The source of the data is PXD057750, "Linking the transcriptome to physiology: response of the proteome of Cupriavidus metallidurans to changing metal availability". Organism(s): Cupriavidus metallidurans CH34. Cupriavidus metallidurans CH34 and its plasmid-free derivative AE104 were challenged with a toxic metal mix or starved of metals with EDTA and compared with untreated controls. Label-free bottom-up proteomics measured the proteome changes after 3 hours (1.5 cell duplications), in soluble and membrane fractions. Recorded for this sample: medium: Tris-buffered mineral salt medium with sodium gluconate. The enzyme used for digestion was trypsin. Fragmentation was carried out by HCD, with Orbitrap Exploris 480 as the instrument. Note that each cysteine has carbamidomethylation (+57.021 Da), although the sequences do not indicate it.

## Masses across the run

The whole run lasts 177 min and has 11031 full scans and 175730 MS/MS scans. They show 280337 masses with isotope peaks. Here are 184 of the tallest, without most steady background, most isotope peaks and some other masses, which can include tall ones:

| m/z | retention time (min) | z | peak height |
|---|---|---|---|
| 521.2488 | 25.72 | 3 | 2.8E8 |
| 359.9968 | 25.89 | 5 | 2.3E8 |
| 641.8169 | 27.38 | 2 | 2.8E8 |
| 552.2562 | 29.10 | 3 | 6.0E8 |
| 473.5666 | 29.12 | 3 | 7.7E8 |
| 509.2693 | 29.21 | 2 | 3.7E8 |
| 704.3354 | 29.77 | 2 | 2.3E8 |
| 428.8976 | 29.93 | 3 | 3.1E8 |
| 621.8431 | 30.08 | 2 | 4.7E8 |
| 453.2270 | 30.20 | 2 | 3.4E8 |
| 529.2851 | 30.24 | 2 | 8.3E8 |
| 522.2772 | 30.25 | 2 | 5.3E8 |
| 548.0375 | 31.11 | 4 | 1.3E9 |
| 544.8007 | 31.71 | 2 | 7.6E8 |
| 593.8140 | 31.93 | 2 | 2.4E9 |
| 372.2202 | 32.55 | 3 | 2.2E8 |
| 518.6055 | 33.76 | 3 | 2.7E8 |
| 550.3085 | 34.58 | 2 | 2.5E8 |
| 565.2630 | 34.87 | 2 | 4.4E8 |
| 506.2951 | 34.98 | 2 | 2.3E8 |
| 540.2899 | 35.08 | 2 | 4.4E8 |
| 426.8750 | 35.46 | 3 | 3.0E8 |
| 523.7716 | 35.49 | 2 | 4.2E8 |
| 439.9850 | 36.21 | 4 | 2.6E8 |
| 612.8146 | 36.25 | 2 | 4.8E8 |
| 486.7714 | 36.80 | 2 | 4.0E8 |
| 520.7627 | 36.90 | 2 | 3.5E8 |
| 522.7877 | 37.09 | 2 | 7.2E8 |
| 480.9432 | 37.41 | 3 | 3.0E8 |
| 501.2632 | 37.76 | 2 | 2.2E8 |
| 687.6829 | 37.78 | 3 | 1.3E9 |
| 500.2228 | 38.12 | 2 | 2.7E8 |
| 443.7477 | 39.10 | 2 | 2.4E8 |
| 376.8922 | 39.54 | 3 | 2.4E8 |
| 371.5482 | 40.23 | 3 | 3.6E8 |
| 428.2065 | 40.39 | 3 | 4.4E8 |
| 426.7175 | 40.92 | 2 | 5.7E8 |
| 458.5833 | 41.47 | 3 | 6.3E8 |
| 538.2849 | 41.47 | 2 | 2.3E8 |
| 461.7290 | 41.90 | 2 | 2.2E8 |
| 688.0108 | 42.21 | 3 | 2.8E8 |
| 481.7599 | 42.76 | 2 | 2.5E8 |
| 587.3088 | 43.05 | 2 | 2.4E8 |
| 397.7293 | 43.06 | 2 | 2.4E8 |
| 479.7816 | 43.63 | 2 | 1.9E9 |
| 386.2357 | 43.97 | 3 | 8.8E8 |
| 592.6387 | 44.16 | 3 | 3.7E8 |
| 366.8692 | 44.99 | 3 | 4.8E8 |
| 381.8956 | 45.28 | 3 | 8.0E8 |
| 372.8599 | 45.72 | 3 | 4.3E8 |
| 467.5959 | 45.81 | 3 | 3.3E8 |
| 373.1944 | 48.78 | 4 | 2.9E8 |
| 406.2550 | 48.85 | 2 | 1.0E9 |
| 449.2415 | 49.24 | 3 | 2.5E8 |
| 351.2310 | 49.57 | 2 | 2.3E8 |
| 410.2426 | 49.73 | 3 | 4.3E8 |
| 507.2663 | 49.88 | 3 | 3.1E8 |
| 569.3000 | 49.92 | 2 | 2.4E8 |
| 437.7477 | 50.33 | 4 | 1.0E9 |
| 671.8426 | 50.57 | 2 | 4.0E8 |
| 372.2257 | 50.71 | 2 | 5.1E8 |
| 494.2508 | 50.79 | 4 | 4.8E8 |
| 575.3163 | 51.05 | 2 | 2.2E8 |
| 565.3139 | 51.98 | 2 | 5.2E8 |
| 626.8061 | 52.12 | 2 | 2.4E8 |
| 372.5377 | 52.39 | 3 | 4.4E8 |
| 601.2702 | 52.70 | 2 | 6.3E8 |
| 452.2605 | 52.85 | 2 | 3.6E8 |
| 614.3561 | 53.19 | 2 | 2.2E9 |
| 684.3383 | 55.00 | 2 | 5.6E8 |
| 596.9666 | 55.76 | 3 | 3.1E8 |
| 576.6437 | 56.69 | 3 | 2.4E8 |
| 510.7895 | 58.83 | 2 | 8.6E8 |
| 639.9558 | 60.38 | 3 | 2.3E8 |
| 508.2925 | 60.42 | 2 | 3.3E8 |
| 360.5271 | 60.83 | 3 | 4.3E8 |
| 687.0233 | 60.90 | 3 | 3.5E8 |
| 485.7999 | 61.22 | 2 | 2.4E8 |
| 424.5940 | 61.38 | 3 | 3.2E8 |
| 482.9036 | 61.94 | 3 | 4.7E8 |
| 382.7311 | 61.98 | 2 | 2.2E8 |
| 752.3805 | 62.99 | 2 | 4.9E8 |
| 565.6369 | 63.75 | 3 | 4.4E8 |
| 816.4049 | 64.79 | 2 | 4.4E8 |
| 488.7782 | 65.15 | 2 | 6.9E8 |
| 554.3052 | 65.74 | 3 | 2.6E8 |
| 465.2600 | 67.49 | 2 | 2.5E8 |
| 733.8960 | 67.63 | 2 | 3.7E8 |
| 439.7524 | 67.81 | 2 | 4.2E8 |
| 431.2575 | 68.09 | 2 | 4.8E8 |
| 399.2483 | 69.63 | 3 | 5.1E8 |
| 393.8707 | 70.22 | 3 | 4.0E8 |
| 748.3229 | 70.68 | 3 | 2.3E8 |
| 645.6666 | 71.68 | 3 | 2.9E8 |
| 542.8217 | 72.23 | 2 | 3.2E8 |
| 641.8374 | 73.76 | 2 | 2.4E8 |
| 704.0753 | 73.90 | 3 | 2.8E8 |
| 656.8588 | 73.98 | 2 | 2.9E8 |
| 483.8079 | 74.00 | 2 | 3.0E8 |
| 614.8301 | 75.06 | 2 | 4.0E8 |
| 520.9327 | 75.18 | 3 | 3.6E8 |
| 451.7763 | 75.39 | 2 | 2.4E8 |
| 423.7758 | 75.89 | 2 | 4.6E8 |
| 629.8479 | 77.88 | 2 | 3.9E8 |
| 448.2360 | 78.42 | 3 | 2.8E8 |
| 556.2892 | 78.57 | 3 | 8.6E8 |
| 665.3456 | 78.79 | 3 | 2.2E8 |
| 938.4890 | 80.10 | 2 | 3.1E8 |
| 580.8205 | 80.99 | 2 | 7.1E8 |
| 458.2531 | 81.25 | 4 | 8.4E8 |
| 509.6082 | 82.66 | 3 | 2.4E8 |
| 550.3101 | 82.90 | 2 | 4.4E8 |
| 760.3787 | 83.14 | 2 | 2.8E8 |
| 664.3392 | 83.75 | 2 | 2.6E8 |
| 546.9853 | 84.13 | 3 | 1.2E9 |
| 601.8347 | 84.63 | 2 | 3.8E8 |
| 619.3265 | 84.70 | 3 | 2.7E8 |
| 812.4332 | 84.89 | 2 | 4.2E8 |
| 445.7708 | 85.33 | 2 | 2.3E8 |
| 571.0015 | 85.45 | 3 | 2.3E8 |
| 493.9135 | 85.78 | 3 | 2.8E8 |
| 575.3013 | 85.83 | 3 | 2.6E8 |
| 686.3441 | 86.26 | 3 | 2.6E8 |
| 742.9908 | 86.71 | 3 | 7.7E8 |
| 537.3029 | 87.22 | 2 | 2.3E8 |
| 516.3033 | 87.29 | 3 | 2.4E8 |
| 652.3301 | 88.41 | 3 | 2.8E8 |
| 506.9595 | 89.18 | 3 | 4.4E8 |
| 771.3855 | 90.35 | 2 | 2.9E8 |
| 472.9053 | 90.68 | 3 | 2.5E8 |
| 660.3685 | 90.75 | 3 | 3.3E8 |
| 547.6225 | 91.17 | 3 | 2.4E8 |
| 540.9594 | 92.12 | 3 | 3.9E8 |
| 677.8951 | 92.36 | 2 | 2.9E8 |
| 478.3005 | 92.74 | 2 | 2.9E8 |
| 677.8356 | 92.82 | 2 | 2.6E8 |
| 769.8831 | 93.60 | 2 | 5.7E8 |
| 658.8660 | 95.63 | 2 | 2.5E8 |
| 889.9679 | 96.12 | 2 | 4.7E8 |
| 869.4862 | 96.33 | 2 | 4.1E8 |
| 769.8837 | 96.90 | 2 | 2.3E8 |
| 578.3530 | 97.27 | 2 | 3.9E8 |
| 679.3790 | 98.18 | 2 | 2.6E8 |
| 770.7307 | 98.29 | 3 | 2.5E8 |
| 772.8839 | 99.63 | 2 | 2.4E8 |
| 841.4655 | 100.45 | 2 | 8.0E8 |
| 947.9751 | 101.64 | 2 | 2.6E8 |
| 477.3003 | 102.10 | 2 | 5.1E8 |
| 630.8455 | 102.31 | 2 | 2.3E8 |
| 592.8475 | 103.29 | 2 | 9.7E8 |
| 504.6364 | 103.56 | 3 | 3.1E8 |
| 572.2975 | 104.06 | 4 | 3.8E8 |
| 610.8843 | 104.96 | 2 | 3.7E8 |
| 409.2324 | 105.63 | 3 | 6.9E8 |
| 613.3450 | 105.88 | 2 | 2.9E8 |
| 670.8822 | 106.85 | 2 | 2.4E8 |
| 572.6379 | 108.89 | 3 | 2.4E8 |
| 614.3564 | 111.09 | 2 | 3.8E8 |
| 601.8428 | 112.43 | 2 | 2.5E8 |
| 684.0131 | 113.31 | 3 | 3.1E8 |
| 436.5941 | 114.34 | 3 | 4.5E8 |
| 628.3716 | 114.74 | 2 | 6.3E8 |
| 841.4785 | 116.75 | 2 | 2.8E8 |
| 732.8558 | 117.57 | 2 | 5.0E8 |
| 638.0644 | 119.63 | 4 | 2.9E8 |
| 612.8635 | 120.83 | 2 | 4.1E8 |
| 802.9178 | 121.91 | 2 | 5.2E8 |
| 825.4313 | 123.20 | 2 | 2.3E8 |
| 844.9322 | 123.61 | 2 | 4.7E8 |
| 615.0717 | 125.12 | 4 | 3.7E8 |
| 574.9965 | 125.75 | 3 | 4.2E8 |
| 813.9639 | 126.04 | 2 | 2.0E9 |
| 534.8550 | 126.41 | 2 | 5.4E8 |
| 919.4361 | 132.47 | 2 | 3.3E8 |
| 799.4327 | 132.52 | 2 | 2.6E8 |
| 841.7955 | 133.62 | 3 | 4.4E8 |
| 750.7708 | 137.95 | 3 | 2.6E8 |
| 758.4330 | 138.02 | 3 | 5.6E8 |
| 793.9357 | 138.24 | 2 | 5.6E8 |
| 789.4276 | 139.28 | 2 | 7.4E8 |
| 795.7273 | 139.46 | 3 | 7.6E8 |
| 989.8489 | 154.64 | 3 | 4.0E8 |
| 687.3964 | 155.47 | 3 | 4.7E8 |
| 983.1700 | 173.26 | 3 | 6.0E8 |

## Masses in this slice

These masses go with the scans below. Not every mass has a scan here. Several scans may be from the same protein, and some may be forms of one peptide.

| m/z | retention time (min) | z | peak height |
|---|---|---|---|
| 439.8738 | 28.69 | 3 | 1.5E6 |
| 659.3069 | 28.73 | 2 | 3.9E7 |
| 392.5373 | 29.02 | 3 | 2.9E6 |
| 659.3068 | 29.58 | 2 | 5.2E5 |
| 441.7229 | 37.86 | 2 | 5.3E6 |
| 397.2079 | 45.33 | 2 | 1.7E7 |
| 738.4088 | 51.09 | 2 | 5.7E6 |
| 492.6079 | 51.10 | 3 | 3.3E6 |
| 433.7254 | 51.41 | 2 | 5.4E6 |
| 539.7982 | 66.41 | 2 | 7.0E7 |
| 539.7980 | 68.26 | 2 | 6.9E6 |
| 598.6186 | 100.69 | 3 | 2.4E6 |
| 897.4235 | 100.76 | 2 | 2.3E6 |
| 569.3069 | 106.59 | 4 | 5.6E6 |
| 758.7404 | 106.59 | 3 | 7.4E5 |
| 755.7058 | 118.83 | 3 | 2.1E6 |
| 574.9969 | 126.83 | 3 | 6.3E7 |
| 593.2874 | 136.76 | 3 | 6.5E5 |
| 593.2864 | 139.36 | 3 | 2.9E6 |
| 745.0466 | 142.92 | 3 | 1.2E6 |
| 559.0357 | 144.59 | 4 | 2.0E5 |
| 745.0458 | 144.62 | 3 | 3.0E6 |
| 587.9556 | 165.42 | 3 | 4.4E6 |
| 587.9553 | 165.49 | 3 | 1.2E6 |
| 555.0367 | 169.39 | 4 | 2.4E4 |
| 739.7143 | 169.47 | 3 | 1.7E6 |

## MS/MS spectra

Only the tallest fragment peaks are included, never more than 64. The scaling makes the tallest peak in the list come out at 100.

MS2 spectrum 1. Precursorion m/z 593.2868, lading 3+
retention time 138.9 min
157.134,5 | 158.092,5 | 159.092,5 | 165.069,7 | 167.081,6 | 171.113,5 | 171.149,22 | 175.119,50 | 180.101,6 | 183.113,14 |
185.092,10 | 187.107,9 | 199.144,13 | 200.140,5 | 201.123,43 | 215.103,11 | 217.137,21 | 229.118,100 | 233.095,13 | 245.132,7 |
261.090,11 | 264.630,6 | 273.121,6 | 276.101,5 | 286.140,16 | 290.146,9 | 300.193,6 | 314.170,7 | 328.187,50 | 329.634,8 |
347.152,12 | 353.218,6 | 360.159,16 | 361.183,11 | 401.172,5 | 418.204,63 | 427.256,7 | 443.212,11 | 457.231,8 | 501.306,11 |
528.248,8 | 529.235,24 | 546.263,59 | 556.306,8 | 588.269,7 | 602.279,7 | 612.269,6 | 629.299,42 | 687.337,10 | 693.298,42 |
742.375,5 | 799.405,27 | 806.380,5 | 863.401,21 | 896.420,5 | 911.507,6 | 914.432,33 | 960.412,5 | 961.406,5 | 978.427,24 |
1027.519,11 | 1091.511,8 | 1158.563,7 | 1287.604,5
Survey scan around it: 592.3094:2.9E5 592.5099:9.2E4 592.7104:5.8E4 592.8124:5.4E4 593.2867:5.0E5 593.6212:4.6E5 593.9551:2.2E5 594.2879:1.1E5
Candidate: LDVVEMLDGLM(+15.99)QGADR
P(correct): 0.99
Source protein: Dihydrolipoyl dehydrogenase (lpdA, Q1LP41)
Peak identities: b2 229.12; y4 418.20; y5 546.26; y1 175.12; b3 328.19; a2 201.12; y6-CH4SO 629.30; y6 693.30; y9-CH4SO 914.43; y8-CH4SO 799.41; y9 978.43; y5-NH3 529.24; int VV-CO 171.15; y8 863.40; int ML-CO 217.14; int LDG 286.14; int VEM 360.16; int VV 199.14; int EM-CO 233.10; y6++ 347.15; int EM 261.09; int DV 215.10; y10-CH4SO 1027.52; y3 361.18; int DVVE 443.21; b6 687.34; int DV-CO 187.11; y2 290.15; y10 1091.51; y5-H2O 528.25; y11-CH4SO 1158.56; b4 427.26; int ML 245.13; int DVV 314.17; y2-NH3 273.12; a3 300.19; y5-H2O++ 264.63; y9-NH3 961.41; y7 806.38; int M(+15.99)Q 276.10; int GL 171.11; y9-H2O 960.41; y12-CH4SO 1287.60; y1-NH3 158.09

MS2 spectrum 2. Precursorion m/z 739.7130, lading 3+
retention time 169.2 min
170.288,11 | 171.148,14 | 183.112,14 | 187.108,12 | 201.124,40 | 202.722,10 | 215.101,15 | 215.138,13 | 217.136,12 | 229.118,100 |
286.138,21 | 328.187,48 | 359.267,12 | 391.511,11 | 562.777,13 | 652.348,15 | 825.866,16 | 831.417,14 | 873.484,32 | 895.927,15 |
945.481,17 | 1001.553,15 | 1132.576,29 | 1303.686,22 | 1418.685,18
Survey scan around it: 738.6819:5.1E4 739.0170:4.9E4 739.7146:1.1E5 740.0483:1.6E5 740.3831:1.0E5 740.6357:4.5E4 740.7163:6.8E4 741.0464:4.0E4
Relative to scan 1, the neutral mass is about 439.28 Da heavier. Shared peaks include that scan's b2 and b3. Moved by the same mass: scan 1's y6 to 1132.58 (y10 here).
Candidate: LDVVEMLDGLMQGADRDLVK
P(correct): 0.90
Source protein: Dihydrolipoyl dehydrogenase (lpdA, Q1LP41)
Peak identities: b2 229.12; b3 328.19; a2 201.12; y8 873.48; y10 1132.58; int LDG 286.14; y17++ 945.48; y9 1001.55; y16++ 895.93; int DV 215.10; y15++ 831.42; y3 359.27; int DV-CO 187.11

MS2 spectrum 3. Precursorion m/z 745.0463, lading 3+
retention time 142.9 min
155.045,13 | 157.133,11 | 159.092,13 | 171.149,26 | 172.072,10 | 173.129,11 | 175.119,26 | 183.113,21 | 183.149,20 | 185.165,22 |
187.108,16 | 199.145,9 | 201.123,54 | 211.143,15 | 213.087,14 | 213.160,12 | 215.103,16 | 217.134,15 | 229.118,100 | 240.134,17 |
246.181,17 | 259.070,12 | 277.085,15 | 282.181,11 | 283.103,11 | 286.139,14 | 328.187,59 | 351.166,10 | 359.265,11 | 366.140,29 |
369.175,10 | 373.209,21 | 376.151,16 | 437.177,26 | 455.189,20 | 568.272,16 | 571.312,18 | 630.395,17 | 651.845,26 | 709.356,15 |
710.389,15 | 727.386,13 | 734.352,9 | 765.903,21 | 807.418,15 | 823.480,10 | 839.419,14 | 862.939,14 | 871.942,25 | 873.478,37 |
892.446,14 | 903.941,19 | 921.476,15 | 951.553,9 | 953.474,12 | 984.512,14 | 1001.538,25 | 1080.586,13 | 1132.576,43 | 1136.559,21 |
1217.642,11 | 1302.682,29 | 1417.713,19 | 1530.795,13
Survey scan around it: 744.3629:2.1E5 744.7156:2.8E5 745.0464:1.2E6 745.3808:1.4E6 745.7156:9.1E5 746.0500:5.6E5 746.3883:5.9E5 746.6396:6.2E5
Relative to scan 2, this peptide measures about 16.00 Da heavier. The peaks in common include scan 2's b2, b3, y3, y8, y9 and y10. Moved by the same mass, divided by the ion's charge: scan 2's y15++ to 839.42, y16++ to 903.94, y17++ to 953.47.
Candidate: LDVVEM(+15.99)LDGLMQGADRDLVK
P(correct): 0.99
Source protein: Dihydrolipoyl dehydrogenase (lpdA, Q1LP41)
Peak identities: b2 229.12; b3 328.19; a2 201.12; y10 1132.58; y8 873.48; y12 1302.68; y12++ 651.85; int VV-CO 171.15; y9 1001.54; y16-CH4SO++ 871.94; int LV-CO 185.17; y14++ 765.90; y13 1417.71; y16++ 903.94; y2 246.18; y5 630.40; int VEM(+15.99) 376.15; int DV 215.10; int DV-CO 187.11; y17-CH4SO++ 921.48; y13++ 709.36; int EM(+15.99) 277.09; y15-CH4SO++ 807.42; y15++ 839.42; int LDG 286.14; y9-NH3 984.51; y14 1530.80; int LV 213.16; y17++ 953.47; y3 359.27; int VV 199.15

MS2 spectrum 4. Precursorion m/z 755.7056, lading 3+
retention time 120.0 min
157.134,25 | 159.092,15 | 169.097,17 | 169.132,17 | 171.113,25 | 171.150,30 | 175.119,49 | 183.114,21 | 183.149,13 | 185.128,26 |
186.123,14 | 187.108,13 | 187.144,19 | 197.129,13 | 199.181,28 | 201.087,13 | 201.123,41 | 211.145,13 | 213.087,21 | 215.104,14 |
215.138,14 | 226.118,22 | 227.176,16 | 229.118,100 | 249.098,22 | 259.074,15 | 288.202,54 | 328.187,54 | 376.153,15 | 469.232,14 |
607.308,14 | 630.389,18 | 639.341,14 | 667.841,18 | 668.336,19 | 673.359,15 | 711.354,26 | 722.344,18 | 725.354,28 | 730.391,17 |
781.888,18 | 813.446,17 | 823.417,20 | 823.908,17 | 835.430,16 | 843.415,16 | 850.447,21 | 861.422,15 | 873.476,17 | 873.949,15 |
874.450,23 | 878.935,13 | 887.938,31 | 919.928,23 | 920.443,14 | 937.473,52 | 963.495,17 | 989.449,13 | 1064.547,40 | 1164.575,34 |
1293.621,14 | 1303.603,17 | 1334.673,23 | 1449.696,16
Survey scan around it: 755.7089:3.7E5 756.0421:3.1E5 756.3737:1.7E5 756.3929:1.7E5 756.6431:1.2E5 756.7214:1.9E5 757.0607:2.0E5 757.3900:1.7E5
Against scan 3, this peptide measures about 31.98 Da heavier. Shared peaks include scan 3's b2, b3, y5 and y8. Shifted by that mass, divided by the ion's charge: that scan's y10 to 1164.58, y12 to 1334.67, y12++ to 667.84, y13 to 1449.70, y13++ to 725.35.
Candidate: LDVVEM(+15.99)LDGLM(+31.99)QGADRDLVK
P(correct): 0.90
Source protein: Dihydrolipoyl dehydrogenase (lpdA, Q1LP41)
Peak identities: b2 229.12; b3 328.19; a2 201.12; y10 1164.58; y16-CH4SO++ 887.94; y13++ 725.35; y16++ 919.93; y12 1334.67; y5 630.39; y12++ 667.84; y14++ 781.89; y8 873.48; y13 1449.70; int VEM(+15.99) 376.15; y11++ 639.34

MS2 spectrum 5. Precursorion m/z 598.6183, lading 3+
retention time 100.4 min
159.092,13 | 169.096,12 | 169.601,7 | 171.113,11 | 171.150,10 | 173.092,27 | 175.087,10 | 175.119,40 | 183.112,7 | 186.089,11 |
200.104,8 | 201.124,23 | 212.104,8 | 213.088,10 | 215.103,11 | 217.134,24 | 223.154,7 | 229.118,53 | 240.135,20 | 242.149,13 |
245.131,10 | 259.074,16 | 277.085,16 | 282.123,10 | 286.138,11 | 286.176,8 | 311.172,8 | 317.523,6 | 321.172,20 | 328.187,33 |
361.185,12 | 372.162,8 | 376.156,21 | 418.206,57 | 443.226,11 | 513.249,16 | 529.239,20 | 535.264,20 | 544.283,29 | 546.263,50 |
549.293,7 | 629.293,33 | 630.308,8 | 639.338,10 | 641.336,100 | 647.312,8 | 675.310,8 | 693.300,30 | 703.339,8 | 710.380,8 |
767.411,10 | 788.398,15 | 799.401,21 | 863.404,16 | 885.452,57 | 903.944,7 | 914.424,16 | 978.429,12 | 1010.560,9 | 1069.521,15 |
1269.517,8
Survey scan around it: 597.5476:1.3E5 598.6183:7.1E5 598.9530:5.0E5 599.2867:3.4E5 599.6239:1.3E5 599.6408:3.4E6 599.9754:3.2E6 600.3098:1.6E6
Against scan 1, the neutral mass is about 15.99 Da heavier. Recurring here: scan 1's b3, y1, y3, y4, y5, y6, y8 and y9. Shifted by that mass: that scan's b6 to 703.34.
Candidate: LDVVEM(+15.99)LDGLM(+15.99)QGADR
P(correct): 0.99
Source protein: Dihydrolipoyl dehydrogenase (lpdA, Q1LP41)
Peak identities: y4 418.21; b2 229.12; y5 546.26; y1 175.12; b3 328.19; y6 693.30; a2 201.12; int VEM(+15.99) 376.16; y8-CH4SO 799.40; y5-NH3 529.24; y8 863.40; y3 361.19; y9 978.43; int LDG 286.14; b6-CH4SO 639.34; b6 703.34

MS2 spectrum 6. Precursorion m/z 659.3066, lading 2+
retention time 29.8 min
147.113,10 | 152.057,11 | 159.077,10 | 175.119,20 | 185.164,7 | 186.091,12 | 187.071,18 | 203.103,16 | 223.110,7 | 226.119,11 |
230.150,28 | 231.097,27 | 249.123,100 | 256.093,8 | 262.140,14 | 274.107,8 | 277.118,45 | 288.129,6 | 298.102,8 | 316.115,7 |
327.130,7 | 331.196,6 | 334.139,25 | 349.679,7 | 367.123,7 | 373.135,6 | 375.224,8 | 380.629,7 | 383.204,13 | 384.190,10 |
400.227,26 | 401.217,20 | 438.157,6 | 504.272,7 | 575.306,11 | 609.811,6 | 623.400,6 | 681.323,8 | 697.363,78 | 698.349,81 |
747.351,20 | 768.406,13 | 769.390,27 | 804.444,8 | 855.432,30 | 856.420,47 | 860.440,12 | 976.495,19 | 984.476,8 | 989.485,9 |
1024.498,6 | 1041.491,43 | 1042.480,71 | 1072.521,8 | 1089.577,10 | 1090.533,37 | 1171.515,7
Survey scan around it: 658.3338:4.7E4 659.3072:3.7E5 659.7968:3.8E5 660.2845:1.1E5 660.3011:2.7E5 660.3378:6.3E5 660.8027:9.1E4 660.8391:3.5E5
Candidate: FEGESAPAEPQR
P(correct): 0.99
Source protein: Dihydrolipoyl dehydrogenase (lpdA, Q1LP41)
Peak identities: a2 249.12; y6 697.36; b2 277.12; y10 1041.49; y8 855.43; y3 400.23; b3 334.14; y1 175.12; y7 768.41; y3-NH3 383.20; int EGE-H2O 298.10; y9 984.48; int EGE 316.12

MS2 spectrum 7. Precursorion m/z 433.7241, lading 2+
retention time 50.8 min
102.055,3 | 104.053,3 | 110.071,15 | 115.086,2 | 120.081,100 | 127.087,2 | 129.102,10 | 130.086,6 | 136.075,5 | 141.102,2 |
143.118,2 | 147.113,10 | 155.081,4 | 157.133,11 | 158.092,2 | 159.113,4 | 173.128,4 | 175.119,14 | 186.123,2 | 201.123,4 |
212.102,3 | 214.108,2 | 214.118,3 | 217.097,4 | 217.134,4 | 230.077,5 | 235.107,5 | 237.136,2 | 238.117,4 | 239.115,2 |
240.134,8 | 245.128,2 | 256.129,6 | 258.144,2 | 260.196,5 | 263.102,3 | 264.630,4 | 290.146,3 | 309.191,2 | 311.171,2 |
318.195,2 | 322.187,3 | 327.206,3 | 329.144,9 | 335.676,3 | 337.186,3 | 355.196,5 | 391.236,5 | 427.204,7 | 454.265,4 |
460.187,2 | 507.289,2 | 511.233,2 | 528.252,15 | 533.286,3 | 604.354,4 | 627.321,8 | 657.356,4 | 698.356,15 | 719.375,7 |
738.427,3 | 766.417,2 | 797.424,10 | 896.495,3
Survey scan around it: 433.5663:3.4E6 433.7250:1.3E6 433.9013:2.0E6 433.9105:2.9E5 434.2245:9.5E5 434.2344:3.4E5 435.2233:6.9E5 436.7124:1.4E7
Candidate: FDNVMLK
P(correct): 0.98
Source protein: Dihydrolipoyl dehydrogenase (lpdA, Q1LP41)
Peak identities: imm(F) 120.08; y1-H2O 129.10; y1 147.11; int DNV 329.14; y6 719.38; y1-NH3 130.09; y3 391.24; y2 260.20; a2 235.11; b2 263.10; imm(M) 104.05; int DNVM 460.19
Likely co-fragmented peptide: FPGTVVAVTHDR/3 at m/z 433.57, with y1 175.12; b2 245.13; y2 290.15; y3 427.20; y4 528.25; y5 627.32; y6 698.36; y7 797.42; y8 896.50

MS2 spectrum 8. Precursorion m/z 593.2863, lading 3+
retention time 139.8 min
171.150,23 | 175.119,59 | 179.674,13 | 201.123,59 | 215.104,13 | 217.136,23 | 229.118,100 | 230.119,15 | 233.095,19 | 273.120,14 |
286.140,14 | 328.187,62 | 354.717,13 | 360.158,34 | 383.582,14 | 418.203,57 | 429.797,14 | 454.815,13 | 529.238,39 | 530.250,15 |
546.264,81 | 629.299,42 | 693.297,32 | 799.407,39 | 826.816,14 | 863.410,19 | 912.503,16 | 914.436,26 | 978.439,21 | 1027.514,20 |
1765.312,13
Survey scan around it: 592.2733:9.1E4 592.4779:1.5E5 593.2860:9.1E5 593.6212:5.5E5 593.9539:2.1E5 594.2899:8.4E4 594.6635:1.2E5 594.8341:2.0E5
Same precursor as scan 1. Recurring here: scan 1's b2, b3, y1, y4, y5, y6, y8 and y9.
Candidate: LDVVEMLDGLM(+15.99)QGADR
P(correct): 0.99
Source protein: Dihydrolipoyl dehydrogenase (lpdA, Q1LP41)
Peak identities: b2 229.12; y5 546.26; b3 328.19; a2 201.12; y1 175.12; y4 418.20; y6-CH4SO 629.30; y5-NH3 529.24; y8-CH4SO 799.41; int VEM 360.16; y6 693.30; y9-CH4SO 914.44; y9 978.44; y10-CH4SO 1027.51; y8 863.41; y2-NH3 273.12; int LDG 286.14; int DV 215.10

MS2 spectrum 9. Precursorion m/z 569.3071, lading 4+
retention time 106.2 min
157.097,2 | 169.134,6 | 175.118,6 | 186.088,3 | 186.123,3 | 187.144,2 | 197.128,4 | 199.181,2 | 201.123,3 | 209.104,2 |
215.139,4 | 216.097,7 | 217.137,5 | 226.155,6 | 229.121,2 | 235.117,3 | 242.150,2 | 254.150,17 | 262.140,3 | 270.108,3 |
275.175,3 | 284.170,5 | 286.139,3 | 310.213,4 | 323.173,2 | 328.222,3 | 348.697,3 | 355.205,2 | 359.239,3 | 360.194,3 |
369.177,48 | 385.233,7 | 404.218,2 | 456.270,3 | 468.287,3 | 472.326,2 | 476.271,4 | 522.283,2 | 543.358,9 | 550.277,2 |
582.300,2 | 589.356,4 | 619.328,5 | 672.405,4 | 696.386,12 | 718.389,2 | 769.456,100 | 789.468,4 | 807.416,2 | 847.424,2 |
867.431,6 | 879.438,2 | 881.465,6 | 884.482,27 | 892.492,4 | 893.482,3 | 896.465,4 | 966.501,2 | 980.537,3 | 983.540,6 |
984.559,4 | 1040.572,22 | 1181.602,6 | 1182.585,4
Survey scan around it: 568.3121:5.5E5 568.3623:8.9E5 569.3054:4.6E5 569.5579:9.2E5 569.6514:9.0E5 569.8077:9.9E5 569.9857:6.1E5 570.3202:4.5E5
Candidate: TNVPHIYAIGDIVGQPMLAHK
P(correct): 0.90
Source protein: Dihydrolipoyl dehydrogenase (lpdA, Q1LP41)
Peak identities: y6 696.39; b2 216.10; b11 1181.60; y8 881.47; y2 284.17; b8 896.47; y6++ 348.70; y4 468.29; y9 980.54; y3 355.21; b7-H2O++ 404.22; b7-H2O 807.42; y5-NH3 582.30; b6-NH3++ 323.17; b8-NH3 879.44

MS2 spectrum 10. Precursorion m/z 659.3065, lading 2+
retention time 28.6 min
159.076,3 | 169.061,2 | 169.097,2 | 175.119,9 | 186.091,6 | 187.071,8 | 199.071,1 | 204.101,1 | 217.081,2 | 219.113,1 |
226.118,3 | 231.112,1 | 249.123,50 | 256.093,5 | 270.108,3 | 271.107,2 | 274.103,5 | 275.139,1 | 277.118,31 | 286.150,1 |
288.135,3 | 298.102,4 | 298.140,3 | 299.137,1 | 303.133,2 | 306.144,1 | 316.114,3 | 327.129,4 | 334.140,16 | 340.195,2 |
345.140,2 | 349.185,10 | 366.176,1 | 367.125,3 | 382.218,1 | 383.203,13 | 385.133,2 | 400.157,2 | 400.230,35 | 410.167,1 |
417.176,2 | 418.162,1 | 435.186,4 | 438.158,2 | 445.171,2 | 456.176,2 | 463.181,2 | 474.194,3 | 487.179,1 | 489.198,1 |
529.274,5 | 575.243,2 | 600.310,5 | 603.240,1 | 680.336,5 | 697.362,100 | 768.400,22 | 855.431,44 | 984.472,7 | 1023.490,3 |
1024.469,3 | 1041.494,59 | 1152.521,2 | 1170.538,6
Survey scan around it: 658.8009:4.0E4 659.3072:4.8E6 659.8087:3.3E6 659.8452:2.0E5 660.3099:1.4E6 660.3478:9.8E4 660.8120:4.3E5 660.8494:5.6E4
The same precursor as scan 6. Recurring here: that scan's b3, y1, y3, y6, y7, y8, y9 and y10.
Candidate: FEGESAPAEPQR
P(correct): 0.99
Source protein: Dihydrolipoyl dehydrogenase (lpdA, Q1LP41)
Peak identities: y6 697.36; y10 1041.49; a2 249.12; y8 855.43; y3 400.23; b2 277.12; y7 768.40; b3 334.14; y3-NH3 383.20; y6++ 349.19; y1 175.12; int EG 187.07; y9 984.47; y11 1170.54; y6-NH3 680.34; int GES-H2O 256.09; int GES 274.10; y5 600.31; y4 529.27; int EGE-H2O 298.10; a4 435.19; int PAE 298.14; int SA 159.08; int EGE 316.11; int PQ 226.12; y10-H2O 1023.49; y10-NH3 1024.47; int AP 169.10; y11-H2O 1152.52; b4 463.18; int EG-H2O 169.06; int GESA 345.14; b4-H2O 445.17; int ES 217.08; a3 306.14; y2-NH3 286.15; b6-H2O 603.24; y3-H2O 382.22; int ES-H2O 199.07

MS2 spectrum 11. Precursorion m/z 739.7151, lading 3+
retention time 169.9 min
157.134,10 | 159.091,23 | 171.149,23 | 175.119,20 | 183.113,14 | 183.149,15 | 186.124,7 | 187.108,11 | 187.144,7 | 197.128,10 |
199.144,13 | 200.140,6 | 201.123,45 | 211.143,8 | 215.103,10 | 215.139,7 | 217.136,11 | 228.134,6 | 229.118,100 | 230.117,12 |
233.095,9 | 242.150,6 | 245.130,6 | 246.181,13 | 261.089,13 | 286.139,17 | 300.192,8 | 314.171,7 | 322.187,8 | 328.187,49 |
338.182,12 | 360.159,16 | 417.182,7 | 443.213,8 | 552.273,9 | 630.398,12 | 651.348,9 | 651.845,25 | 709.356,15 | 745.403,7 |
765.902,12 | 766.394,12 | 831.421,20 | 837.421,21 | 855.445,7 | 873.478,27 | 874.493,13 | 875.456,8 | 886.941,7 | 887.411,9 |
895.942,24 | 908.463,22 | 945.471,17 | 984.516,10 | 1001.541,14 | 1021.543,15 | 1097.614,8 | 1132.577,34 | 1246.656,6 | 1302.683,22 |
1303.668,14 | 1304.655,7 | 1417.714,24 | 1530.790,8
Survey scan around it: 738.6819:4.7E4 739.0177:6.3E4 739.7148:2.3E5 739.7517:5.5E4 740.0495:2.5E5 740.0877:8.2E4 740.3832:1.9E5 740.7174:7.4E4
The same precursor as scan 2. Shared peaks include scan 2's b2, b3, y8, y9, y10, y15++, y16++ and y17++.
Candidate: LDVVEMLDGLMQGADRDLVK
P(correct): 0.99
Source protein: Dihydrolipoyl dehydrogenase (lpdA, Q1LP41)
Peak identities: b2 229.12; b3 328.19; a2 201.12; y10 1132.58; y8 873.48; y12++ 651.85; y13 1417.71; y16++ 895.94; int VV-CO 171.15; y12 1302.68; y15++ 831.42; y17++ 945.47; int LDG 286.14; int VEM 360.16; y13++ 709.36; y9 1001.54; int EM 261.09; int VV 199.14; y2 246.18; y5 630.40; y14++ 765.90; int ML-CO 217.14; int DV-CO 187.11; int DV 215.10; y9-NH3 984.52; int EM-CO 233.10; int DVVE 443.21; y14 1530.79; a3 300.19; int DVV 314.17; int MLDG 417.18; y16-H2O++ 886.94; int ML 245.13

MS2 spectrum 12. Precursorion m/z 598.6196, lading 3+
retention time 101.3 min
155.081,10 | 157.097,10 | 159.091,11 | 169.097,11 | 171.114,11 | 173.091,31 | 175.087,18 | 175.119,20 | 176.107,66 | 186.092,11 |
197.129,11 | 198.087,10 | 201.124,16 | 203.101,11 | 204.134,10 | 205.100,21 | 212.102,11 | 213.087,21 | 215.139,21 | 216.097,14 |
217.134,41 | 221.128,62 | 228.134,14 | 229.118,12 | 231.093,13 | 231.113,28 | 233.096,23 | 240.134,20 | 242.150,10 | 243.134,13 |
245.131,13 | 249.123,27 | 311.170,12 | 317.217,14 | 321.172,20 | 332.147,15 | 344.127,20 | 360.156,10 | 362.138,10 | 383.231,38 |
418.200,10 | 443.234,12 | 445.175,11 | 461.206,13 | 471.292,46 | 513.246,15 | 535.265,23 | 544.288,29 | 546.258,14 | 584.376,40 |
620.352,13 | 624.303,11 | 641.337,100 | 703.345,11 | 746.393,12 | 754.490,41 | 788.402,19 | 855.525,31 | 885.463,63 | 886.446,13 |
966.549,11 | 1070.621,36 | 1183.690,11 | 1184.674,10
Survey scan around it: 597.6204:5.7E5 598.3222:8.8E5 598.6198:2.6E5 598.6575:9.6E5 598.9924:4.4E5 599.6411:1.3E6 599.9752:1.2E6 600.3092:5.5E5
Same precursor as scan 5. Recurring here: that scan's b2, b6, y1, y4 and y5.
Candidate: LDVVEM(+15.99)LDGLM(+15.99)QGADR
P(correct): 0.90
Source protein: Dihydrolipoyl dehydrogenase (lpdA, Q1LP41)
Peak identities: y1 175.12; a2 201.12; y5 546.26; b2 229.12; b6 703.35; y4 418.20

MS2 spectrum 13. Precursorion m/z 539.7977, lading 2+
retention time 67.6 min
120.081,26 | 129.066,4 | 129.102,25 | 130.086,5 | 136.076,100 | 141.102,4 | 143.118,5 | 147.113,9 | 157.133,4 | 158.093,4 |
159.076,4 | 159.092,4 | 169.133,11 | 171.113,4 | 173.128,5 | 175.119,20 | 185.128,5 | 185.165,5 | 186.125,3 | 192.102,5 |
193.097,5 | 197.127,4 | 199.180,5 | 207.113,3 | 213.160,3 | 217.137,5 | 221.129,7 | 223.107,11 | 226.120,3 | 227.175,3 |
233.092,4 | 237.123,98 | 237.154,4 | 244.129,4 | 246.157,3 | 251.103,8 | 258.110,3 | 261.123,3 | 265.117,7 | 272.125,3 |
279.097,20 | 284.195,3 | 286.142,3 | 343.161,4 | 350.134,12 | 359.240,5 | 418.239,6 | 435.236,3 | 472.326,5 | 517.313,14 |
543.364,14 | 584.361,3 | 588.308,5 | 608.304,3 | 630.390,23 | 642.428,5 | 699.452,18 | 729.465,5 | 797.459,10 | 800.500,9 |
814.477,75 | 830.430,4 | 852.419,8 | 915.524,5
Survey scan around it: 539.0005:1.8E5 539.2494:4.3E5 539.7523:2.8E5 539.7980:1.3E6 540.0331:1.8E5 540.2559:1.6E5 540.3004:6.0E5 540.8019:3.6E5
Candidate: YDAVLVSVGR
P(correct): 0.99
Source protein: Dihydrolipoyl dehydrogenase (lpdA, Q1LP41)
Peak identities: imm(Y) 136.08; y6 630.39; y1 175.12; b2 279.10; y5 517.31; b3 350.13; y8 800.50; a2 251.10; y4 418.24; y9 915.52; y7 729.47; int SVG 244.13; y1-NH3 158.09; int SVG-H2O 226.12; int AVL 284.20; int DAV 286.14

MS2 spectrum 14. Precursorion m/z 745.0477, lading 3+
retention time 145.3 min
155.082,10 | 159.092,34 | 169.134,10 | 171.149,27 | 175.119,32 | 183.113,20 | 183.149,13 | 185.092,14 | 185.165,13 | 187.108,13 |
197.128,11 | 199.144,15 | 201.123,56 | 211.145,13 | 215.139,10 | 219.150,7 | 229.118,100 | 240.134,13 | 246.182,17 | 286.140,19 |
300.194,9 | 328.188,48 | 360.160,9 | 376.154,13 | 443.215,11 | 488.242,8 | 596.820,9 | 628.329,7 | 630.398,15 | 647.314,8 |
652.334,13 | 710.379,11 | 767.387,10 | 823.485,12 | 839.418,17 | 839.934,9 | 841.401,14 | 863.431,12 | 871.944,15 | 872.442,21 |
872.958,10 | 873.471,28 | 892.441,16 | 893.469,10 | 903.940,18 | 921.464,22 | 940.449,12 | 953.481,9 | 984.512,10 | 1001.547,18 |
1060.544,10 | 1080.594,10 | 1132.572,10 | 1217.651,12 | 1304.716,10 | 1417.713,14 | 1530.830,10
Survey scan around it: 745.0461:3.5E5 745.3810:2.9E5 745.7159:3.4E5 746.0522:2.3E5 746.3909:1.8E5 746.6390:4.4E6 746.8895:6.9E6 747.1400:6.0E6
The same precursor as scan 3, but 2 min later. Shared peaks include that scan's y5, y8, y9, y10, y13, y15++, y16++ and y17++.
Candidate: LDVVEM(+15.99)LDGLMQGADRDLVK
P(correct): 0.98
Source protein: Dihydrolipoyl dehydrogenase (lpdA, Q1LP41)
Peak identities: b2 229.12; a2 201.12; b3 328.19; y8 873.47; y16-CH4SO++ 13C 872.44; int LDG 286.14; y9 1001.55; y16++ 903.94; y2 246.18; y15++ 839.42; y16-CH4SO++ 871.94; y5 630.40; y13 1417.71; int VEM(+15.99) 376.15; int DVVE 443.22; y9-NH3 984.51; y10 1132.57; a3 300.19; y17++ 953.48

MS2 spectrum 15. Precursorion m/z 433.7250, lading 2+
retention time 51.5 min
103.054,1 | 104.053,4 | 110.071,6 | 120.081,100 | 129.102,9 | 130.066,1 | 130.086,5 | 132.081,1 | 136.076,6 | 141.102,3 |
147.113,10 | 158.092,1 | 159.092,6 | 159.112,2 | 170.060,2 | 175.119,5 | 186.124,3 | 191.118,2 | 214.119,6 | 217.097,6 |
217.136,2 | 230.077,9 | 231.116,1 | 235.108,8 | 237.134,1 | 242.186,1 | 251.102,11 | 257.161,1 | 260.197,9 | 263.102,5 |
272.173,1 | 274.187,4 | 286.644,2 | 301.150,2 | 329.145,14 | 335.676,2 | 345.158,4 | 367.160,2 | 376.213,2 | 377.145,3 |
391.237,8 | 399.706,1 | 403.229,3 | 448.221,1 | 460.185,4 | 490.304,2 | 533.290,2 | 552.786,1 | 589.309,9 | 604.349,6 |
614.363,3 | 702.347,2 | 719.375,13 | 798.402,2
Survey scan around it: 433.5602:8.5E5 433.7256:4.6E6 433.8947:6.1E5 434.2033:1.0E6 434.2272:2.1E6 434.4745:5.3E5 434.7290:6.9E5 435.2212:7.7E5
The same precursor as scan 7. The peaks in common include that scan's b2, y1, y2, y3 and y6.
Candidate: FDNVMLK
P(correct): 0.99
Source protein: Dihydrolipoyl dehydrogenase (lpdA, Q1LP41)
Peak identities: imm(F) 120.08; int DNV 329.15; y6 719.38; y1 147.11; y2 260.20; y1-H2O 129.10; int DN 230.08; y3 391.24; a2 235.11; y5 604.35; int NV 214.12; b2 263.10; y1-NH3 130.09; int DNVM 460.19; imm(M) 104.05; int NVM 345.16; int NV-CO 186.12; b3 377.15; y4 490.30; y6-NH3 702.35; y2-H2O 242.19; int VM 231.12

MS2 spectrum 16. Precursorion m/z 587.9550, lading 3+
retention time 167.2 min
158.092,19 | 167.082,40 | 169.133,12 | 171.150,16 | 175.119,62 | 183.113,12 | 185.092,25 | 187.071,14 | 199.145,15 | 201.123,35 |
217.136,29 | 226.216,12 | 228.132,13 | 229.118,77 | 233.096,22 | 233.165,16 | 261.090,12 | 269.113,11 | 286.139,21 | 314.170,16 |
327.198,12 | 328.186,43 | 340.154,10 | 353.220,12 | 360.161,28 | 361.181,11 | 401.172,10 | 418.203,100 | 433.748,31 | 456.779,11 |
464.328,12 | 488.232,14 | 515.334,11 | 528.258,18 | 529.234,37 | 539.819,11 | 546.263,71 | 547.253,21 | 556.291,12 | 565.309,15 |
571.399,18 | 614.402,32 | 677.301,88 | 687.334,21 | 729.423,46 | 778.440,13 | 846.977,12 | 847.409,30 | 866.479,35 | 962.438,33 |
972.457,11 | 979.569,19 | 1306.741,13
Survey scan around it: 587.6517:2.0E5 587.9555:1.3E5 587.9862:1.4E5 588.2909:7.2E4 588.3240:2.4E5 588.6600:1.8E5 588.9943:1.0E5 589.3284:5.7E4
Relative to scan 8, the neutral mass is about 15.99 Da lighter. The peaks in common include scan 8's b2, b3, y1, y4 and y5. Moved by the same mass: that scan's y6 to 677.30, y8 to 847.41, y9 to 962.44.
Candidate: LDVVEMLDGLMQGADR
P(correct): 0.99
Source protein: Dihydrolipoyl dehydrogenase (lpdA, Q1LP41)
Peak identities: y4 418.20; y6 677.30; b2 229.12; y5 546.26; y1 175.12; b3 328.19; y5-NH3 529.23; a2 201.12; y9 962.44; y8 847.41; int EM-CO 233.10; int LDG 286.14; b6 687.33; y1-NH3 158.09; y5-H2O 528.26; int VV-CO 171.15; int DVV 314.17; int VV 199.15; int AD 187.07; b5 556.29; int EM 261.09; b9 972.46; y3 361.18; y4-NH3 401.17

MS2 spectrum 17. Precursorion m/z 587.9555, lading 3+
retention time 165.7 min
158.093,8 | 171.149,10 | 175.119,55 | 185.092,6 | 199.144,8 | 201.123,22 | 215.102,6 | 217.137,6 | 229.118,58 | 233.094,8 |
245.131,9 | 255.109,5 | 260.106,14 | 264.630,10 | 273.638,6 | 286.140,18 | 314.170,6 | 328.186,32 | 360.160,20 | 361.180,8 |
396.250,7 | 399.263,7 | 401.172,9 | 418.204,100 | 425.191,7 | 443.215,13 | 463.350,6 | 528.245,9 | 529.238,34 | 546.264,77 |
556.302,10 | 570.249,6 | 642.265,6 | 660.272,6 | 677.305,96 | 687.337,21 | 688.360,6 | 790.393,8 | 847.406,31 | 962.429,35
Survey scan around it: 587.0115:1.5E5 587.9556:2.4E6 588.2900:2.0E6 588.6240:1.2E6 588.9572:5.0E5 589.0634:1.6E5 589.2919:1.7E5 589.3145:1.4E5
Same precursor as scan 16, but 2 min earlier. Recurring here: scan 16's b6, y1, y3, y4, y5, y6, y8 and y9.
Candidate: LDVVEMLDGLMQGADR
P(correct): 0.99
Source protein: Dihydrolipoyl dehydrogenase (lpdA, Q1LP41)
Peak identities: y4 418.20; y6 677.31; y5 546.26; b2 229.12; y1 175.12; y9 962.43; y5-NH3 529.24; b3 328.19; y8 847.41; a2 201.12; b6 687.34; int VEM 360.16; int LDG 286.14; int MQ 260.11; int DVVE 443.22; int VV-CO 171.15; b5 556.30; y5-H2O++ 264.63; y4-NH3 401.17; int ML 245.13; y5-H2O 528.25; int VV 199.14; y3 361.18; y7 790.39; y1-NH3 158.09; int DV 215.10; int ML-CO 217.14; y5++ 273.64; y6-NH3 660.27; int DVV 314.17

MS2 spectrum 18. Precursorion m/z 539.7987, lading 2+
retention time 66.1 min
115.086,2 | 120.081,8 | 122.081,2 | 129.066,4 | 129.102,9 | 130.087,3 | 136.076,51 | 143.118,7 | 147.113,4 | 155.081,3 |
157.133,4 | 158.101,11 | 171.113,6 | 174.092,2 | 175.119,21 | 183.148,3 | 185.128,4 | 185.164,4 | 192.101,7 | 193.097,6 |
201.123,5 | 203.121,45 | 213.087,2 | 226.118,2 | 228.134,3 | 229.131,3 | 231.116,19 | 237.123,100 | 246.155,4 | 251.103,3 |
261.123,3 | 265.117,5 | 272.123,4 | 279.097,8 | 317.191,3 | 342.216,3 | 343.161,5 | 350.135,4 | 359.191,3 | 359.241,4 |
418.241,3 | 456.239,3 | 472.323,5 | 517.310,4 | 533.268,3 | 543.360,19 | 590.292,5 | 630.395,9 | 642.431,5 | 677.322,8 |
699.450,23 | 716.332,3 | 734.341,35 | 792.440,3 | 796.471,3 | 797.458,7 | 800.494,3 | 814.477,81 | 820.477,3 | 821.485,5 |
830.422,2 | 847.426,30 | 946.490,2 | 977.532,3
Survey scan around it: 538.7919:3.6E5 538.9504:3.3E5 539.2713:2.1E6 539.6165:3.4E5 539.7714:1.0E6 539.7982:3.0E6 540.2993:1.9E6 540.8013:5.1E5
The same precursor as scan 13, but 2 min earlier. Recurring here: that scan's b2, b3, y1, y4, y5, y6 and y8.
Candidate: YDAVLVSVGR
P(correct): 0.99
Source protein: Dihydrolipoyl dehydrogenase (lpdA, Q1LP41)
Peak identities: imm(Y) 136.08; y1 175.12; y6 630.40; b2 279.10; y5 517.31; b3 350.14; a2 251.10; y8 800.49; y4 418.24

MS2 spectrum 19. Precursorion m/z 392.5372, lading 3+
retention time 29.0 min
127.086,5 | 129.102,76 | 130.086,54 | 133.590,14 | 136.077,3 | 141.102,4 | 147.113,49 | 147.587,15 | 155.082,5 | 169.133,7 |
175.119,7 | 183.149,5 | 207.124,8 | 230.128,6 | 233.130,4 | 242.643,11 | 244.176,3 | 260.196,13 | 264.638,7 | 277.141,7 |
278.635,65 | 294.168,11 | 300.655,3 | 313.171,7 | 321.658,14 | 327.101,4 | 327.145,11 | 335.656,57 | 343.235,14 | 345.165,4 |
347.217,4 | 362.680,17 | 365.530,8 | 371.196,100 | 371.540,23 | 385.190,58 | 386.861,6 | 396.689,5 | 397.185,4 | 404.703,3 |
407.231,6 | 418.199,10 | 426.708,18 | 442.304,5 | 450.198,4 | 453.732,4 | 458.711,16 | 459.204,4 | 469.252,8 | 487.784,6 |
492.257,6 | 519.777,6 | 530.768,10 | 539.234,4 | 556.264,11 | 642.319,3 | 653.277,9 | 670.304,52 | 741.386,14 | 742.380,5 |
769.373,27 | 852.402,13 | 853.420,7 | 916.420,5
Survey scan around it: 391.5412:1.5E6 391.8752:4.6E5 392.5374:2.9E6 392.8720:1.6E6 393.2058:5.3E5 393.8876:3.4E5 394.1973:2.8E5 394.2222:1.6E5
Candidate: HRFDNVM(+15.99)LK
P(correct): 0.99
Source protein: Dihydrolipoyl dehydrogenase (lpdA, Q1LP41)
Peak identities: y1-H2O 129.10; b4++ 278.64; b6++ 385.19; b5++ 335.66; y1-NH3 130.09; b5 670.30; y1 147.11; b6 769.37; b7++ 458.71; b2++ 147.59; y3-CH4SO 343.24; y2 260.20; b5-NH3++ 327.15; b4 556.26; b2 294.17; b5-NH3 653.28; b2-NH3 277.14; y3 407.23; y8++ 519.78; prec-NH3+++ 386.86; y4-CH4SO 442.30; b7 916.42; b7-NH3++ 450.20; b4-NH3 539.23

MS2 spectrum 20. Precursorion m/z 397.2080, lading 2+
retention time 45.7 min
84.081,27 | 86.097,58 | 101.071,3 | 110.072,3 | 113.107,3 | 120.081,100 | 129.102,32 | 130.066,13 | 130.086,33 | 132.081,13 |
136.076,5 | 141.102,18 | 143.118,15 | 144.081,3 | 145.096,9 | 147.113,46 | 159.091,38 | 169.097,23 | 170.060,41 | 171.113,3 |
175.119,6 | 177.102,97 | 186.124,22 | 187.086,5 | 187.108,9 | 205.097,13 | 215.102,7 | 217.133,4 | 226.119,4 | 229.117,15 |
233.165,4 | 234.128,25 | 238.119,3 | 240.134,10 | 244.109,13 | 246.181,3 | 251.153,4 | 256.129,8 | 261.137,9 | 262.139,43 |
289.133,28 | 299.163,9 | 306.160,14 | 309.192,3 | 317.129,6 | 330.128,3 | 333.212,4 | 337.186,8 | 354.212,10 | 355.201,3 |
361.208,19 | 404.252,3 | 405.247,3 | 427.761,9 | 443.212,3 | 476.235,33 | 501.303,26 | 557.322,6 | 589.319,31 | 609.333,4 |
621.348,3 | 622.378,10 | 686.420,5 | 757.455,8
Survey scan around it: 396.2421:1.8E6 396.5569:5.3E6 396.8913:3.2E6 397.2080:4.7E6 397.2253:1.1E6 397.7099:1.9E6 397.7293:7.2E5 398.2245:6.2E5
Candidate: GFIDVDK
P(correct): 0.98
Source protein: Dihydrolipoyl dehydrogenase (lpdA, Q1LP41)
Peak identities: imm(F) 120.08; a2 177.10; imm(L/I) 86.10; y1 147.11; y2 262.14; y4 476.24; y1-NH3 130.09; y1-H2O 129.10; y5 589.32; imm(K-NH3) 84.08; y3 361.21; int ID 229.12; b2 205.10; int DV-CO 187.11; int DV 215.10; b2-H2O 187.09; int IDVD 443.21; int DVD 330.13

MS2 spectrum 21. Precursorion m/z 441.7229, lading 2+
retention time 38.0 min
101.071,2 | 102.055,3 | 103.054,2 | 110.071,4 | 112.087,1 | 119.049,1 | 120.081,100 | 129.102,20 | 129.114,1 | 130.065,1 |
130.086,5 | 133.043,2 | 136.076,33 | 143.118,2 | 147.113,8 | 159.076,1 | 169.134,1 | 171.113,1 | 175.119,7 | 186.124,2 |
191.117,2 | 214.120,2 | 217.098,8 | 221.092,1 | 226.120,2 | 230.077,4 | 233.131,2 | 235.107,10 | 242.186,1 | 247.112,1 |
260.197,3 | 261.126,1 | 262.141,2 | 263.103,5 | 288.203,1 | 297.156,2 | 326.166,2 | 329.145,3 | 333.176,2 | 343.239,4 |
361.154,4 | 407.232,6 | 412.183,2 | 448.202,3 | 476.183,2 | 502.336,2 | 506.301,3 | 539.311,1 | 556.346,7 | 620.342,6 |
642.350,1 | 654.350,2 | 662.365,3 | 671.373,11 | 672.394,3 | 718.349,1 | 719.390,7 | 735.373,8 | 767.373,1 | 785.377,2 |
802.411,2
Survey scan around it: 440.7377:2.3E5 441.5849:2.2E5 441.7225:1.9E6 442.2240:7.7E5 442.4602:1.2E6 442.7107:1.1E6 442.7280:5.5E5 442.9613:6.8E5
Relative to scan 15, this peptide measures about 16.00 Da heavier. Recurring here: that scan's b2, y1 and y2. Moved by the same mass: that scan's y3 to 407.23, y4 to 506.30, y5 to 620.34, y6 to 735.37.
Candidate: FDNVM(+15.99)LK
P(correct): 0.99
Source protein: Dihydrolipoyl dehydrogenase (lpdA, Q1LP41)
Peak identities: imm(F) 120.08; y1-H2O 129.10; y6-CH4SO 671.37; a2 235.11; y1 147.11; y6 735.37; y5-CH4SO 556.35; y3 407.23; y5 620.34; y1-NH3 130.09; b2 263.10; int DN 230.08; int NVM(+15.99) 361.15; y2 260.20; int DNV 329.15; y4 506.30; int DNVM(+15.99) 476.18; int NV 214.12; int NV-CO 186.12; int M(+15.99)L-CO 233.13; y6-NH3 718.35; int M(+15.99)L 261.13; y2-H2O 242.19; int VM(+15.99) 247.11

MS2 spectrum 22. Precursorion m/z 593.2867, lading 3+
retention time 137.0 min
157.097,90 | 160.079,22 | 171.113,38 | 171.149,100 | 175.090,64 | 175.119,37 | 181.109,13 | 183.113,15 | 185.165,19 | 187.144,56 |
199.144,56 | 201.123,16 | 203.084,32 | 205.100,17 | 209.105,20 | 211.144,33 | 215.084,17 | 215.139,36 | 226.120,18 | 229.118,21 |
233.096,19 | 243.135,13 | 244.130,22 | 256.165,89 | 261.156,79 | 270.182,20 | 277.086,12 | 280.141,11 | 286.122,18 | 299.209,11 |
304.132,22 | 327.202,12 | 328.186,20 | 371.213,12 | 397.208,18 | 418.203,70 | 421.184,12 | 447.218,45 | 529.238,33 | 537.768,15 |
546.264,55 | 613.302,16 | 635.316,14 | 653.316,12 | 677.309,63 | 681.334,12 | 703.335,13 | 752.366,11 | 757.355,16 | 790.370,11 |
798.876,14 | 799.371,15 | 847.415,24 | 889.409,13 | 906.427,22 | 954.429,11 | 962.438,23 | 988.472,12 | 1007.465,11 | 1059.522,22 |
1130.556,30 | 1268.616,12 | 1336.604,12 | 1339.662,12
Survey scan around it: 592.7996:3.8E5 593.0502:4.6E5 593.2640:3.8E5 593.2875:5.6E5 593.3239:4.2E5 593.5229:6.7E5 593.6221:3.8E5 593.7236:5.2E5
Same precursor as scan 1, but 2 min earlier. A modification may sit on another residue here, which would move the fragments between the two sites. Recurring here: scan 1's b2, b3, y1, y4 and y5.
Candidate: LDVVEM(+15.99)LDGLMQGADR
P(correct): 0.99
Source protein: Dihydrolipoyl dehydrogenase (lpdA, Q1LP41)
Peak identities: y4 418.20; y6 677.31; y5 546.26; y1 175.12; y5-NH3 529.24; y8 847.42; y9 962.44; b2 229.12; b3 328.19; a2 201.12; b6 703.34; b9 988.47

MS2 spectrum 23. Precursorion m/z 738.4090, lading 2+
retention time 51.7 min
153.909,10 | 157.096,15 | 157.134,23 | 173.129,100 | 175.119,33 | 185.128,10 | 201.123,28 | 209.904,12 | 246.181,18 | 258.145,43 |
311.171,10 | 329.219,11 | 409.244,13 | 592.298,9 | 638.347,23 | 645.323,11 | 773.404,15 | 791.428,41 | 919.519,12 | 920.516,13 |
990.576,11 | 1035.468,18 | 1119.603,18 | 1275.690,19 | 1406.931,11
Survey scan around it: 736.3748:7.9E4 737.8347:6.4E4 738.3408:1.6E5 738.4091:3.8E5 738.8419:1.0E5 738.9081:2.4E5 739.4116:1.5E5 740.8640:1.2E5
Candidate: TVGVEAKPDGIYVK
P(correct): 0.99
Source protein: Dihydrolipoyl dehydrogenase (lpdA, Q1LP41)
Peak identities: a2 173.13; b3 258.15; y7 791.43; b2 201.12; y12++ 638.35; y12 1275.69; y2 246.18; y10 1119.60; int VG 157.10; y3 409.24; y8 13C 920.52; y8 919.52; int PDGIYV 645.32

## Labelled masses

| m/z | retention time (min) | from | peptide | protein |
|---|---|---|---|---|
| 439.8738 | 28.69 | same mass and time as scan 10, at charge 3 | FEGESAPAEPQR | lpdA |
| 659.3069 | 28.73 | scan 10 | FEGESAPAEPQR | lpdA |
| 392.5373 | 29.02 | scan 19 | HRFDNVM(+15.99)LK | lpdA |
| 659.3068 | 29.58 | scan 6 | FEGESAPAEPQR | lpdA |
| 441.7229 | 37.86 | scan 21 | FDNVM(+15.99)LK | lpdA |
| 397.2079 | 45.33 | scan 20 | GFIDVDK | lpdA |
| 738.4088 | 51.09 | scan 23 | TVGVEAKPDGIYVK | lpdA |
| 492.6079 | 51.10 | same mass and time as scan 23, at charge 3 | TVGVEAKPDGIYVK | lpdA |
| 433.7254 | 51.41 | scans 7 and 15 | FDNVMLK | lpdA |
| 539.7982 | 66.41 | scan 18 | YDAVLVSVGR | lpdA |
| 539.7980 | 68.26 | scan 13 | YDAVLVSVGR | lpdA |
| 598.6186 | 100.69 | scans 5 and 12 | LDVVEM(+15.99)LDGLM(+15.99)QGADR | lpdA |
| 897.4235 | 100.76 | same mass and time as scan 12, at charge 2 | LDVVEM(+15.99)LDGLM(+15.99)QGADR | lpdA |
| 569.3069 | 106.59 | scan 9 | TNVPHIYAIGDIVGQPMLAHK | lpdA |
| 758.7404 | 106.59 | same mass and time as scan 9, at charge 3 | TNVPHIYAIGDIVGQPMLAHK | lpdA |
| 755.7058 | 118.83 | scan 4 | LDVVEM(+15.99)LDGLM(+31.99)QGADRDLVK | lpdA |
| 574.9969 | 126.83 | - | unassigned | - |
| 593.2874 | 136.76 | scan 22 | LDVVEM(+15.99)LDGLMQGADR | lpdA |
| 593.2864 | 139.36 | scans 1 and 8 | LDVVEMLDGLM(+15.99)QGADR | lpdA |
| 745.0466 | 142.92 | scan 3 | LDVVEM(+15.99)LDGLMQGADRDLVK | lpdA |
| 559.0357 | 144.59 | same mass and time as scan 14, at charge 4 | LDVVEM(+15.99)LDGLMQGADRDLVK | lpdA |
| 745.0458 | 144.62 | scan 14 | LDVVEM(+15.99)LDGLMQGADRDLVK | lpdA |
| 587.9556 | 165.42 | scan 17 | LDVVEMLDGLMQGADR | lpdA |
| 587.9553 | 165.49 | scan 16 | LDVVEMLDGLMQGADR | lpdA |
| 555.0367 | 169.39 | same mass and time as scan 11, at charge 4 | LDVVEMLDGLMQGADRDLVK | lpdA |
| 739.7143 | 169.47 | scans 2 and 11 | LDVVEMLDGLMQGADRDLVK | lpdA |

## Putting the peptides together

- Scans 1, 2, 3, 4, 5, 6, 7, 8, 9, 10, 11, 12, 13, 14, 15, 16, 17, 18, 19, 20, 21, 22 and 23: 9 peptides of Dihydrolipoyl dehydrogenase (lpdA, Q1LP41). These scans cover residues 320-339, 347-355, 358-393, 413-419 and 423-443 of its 592 residues.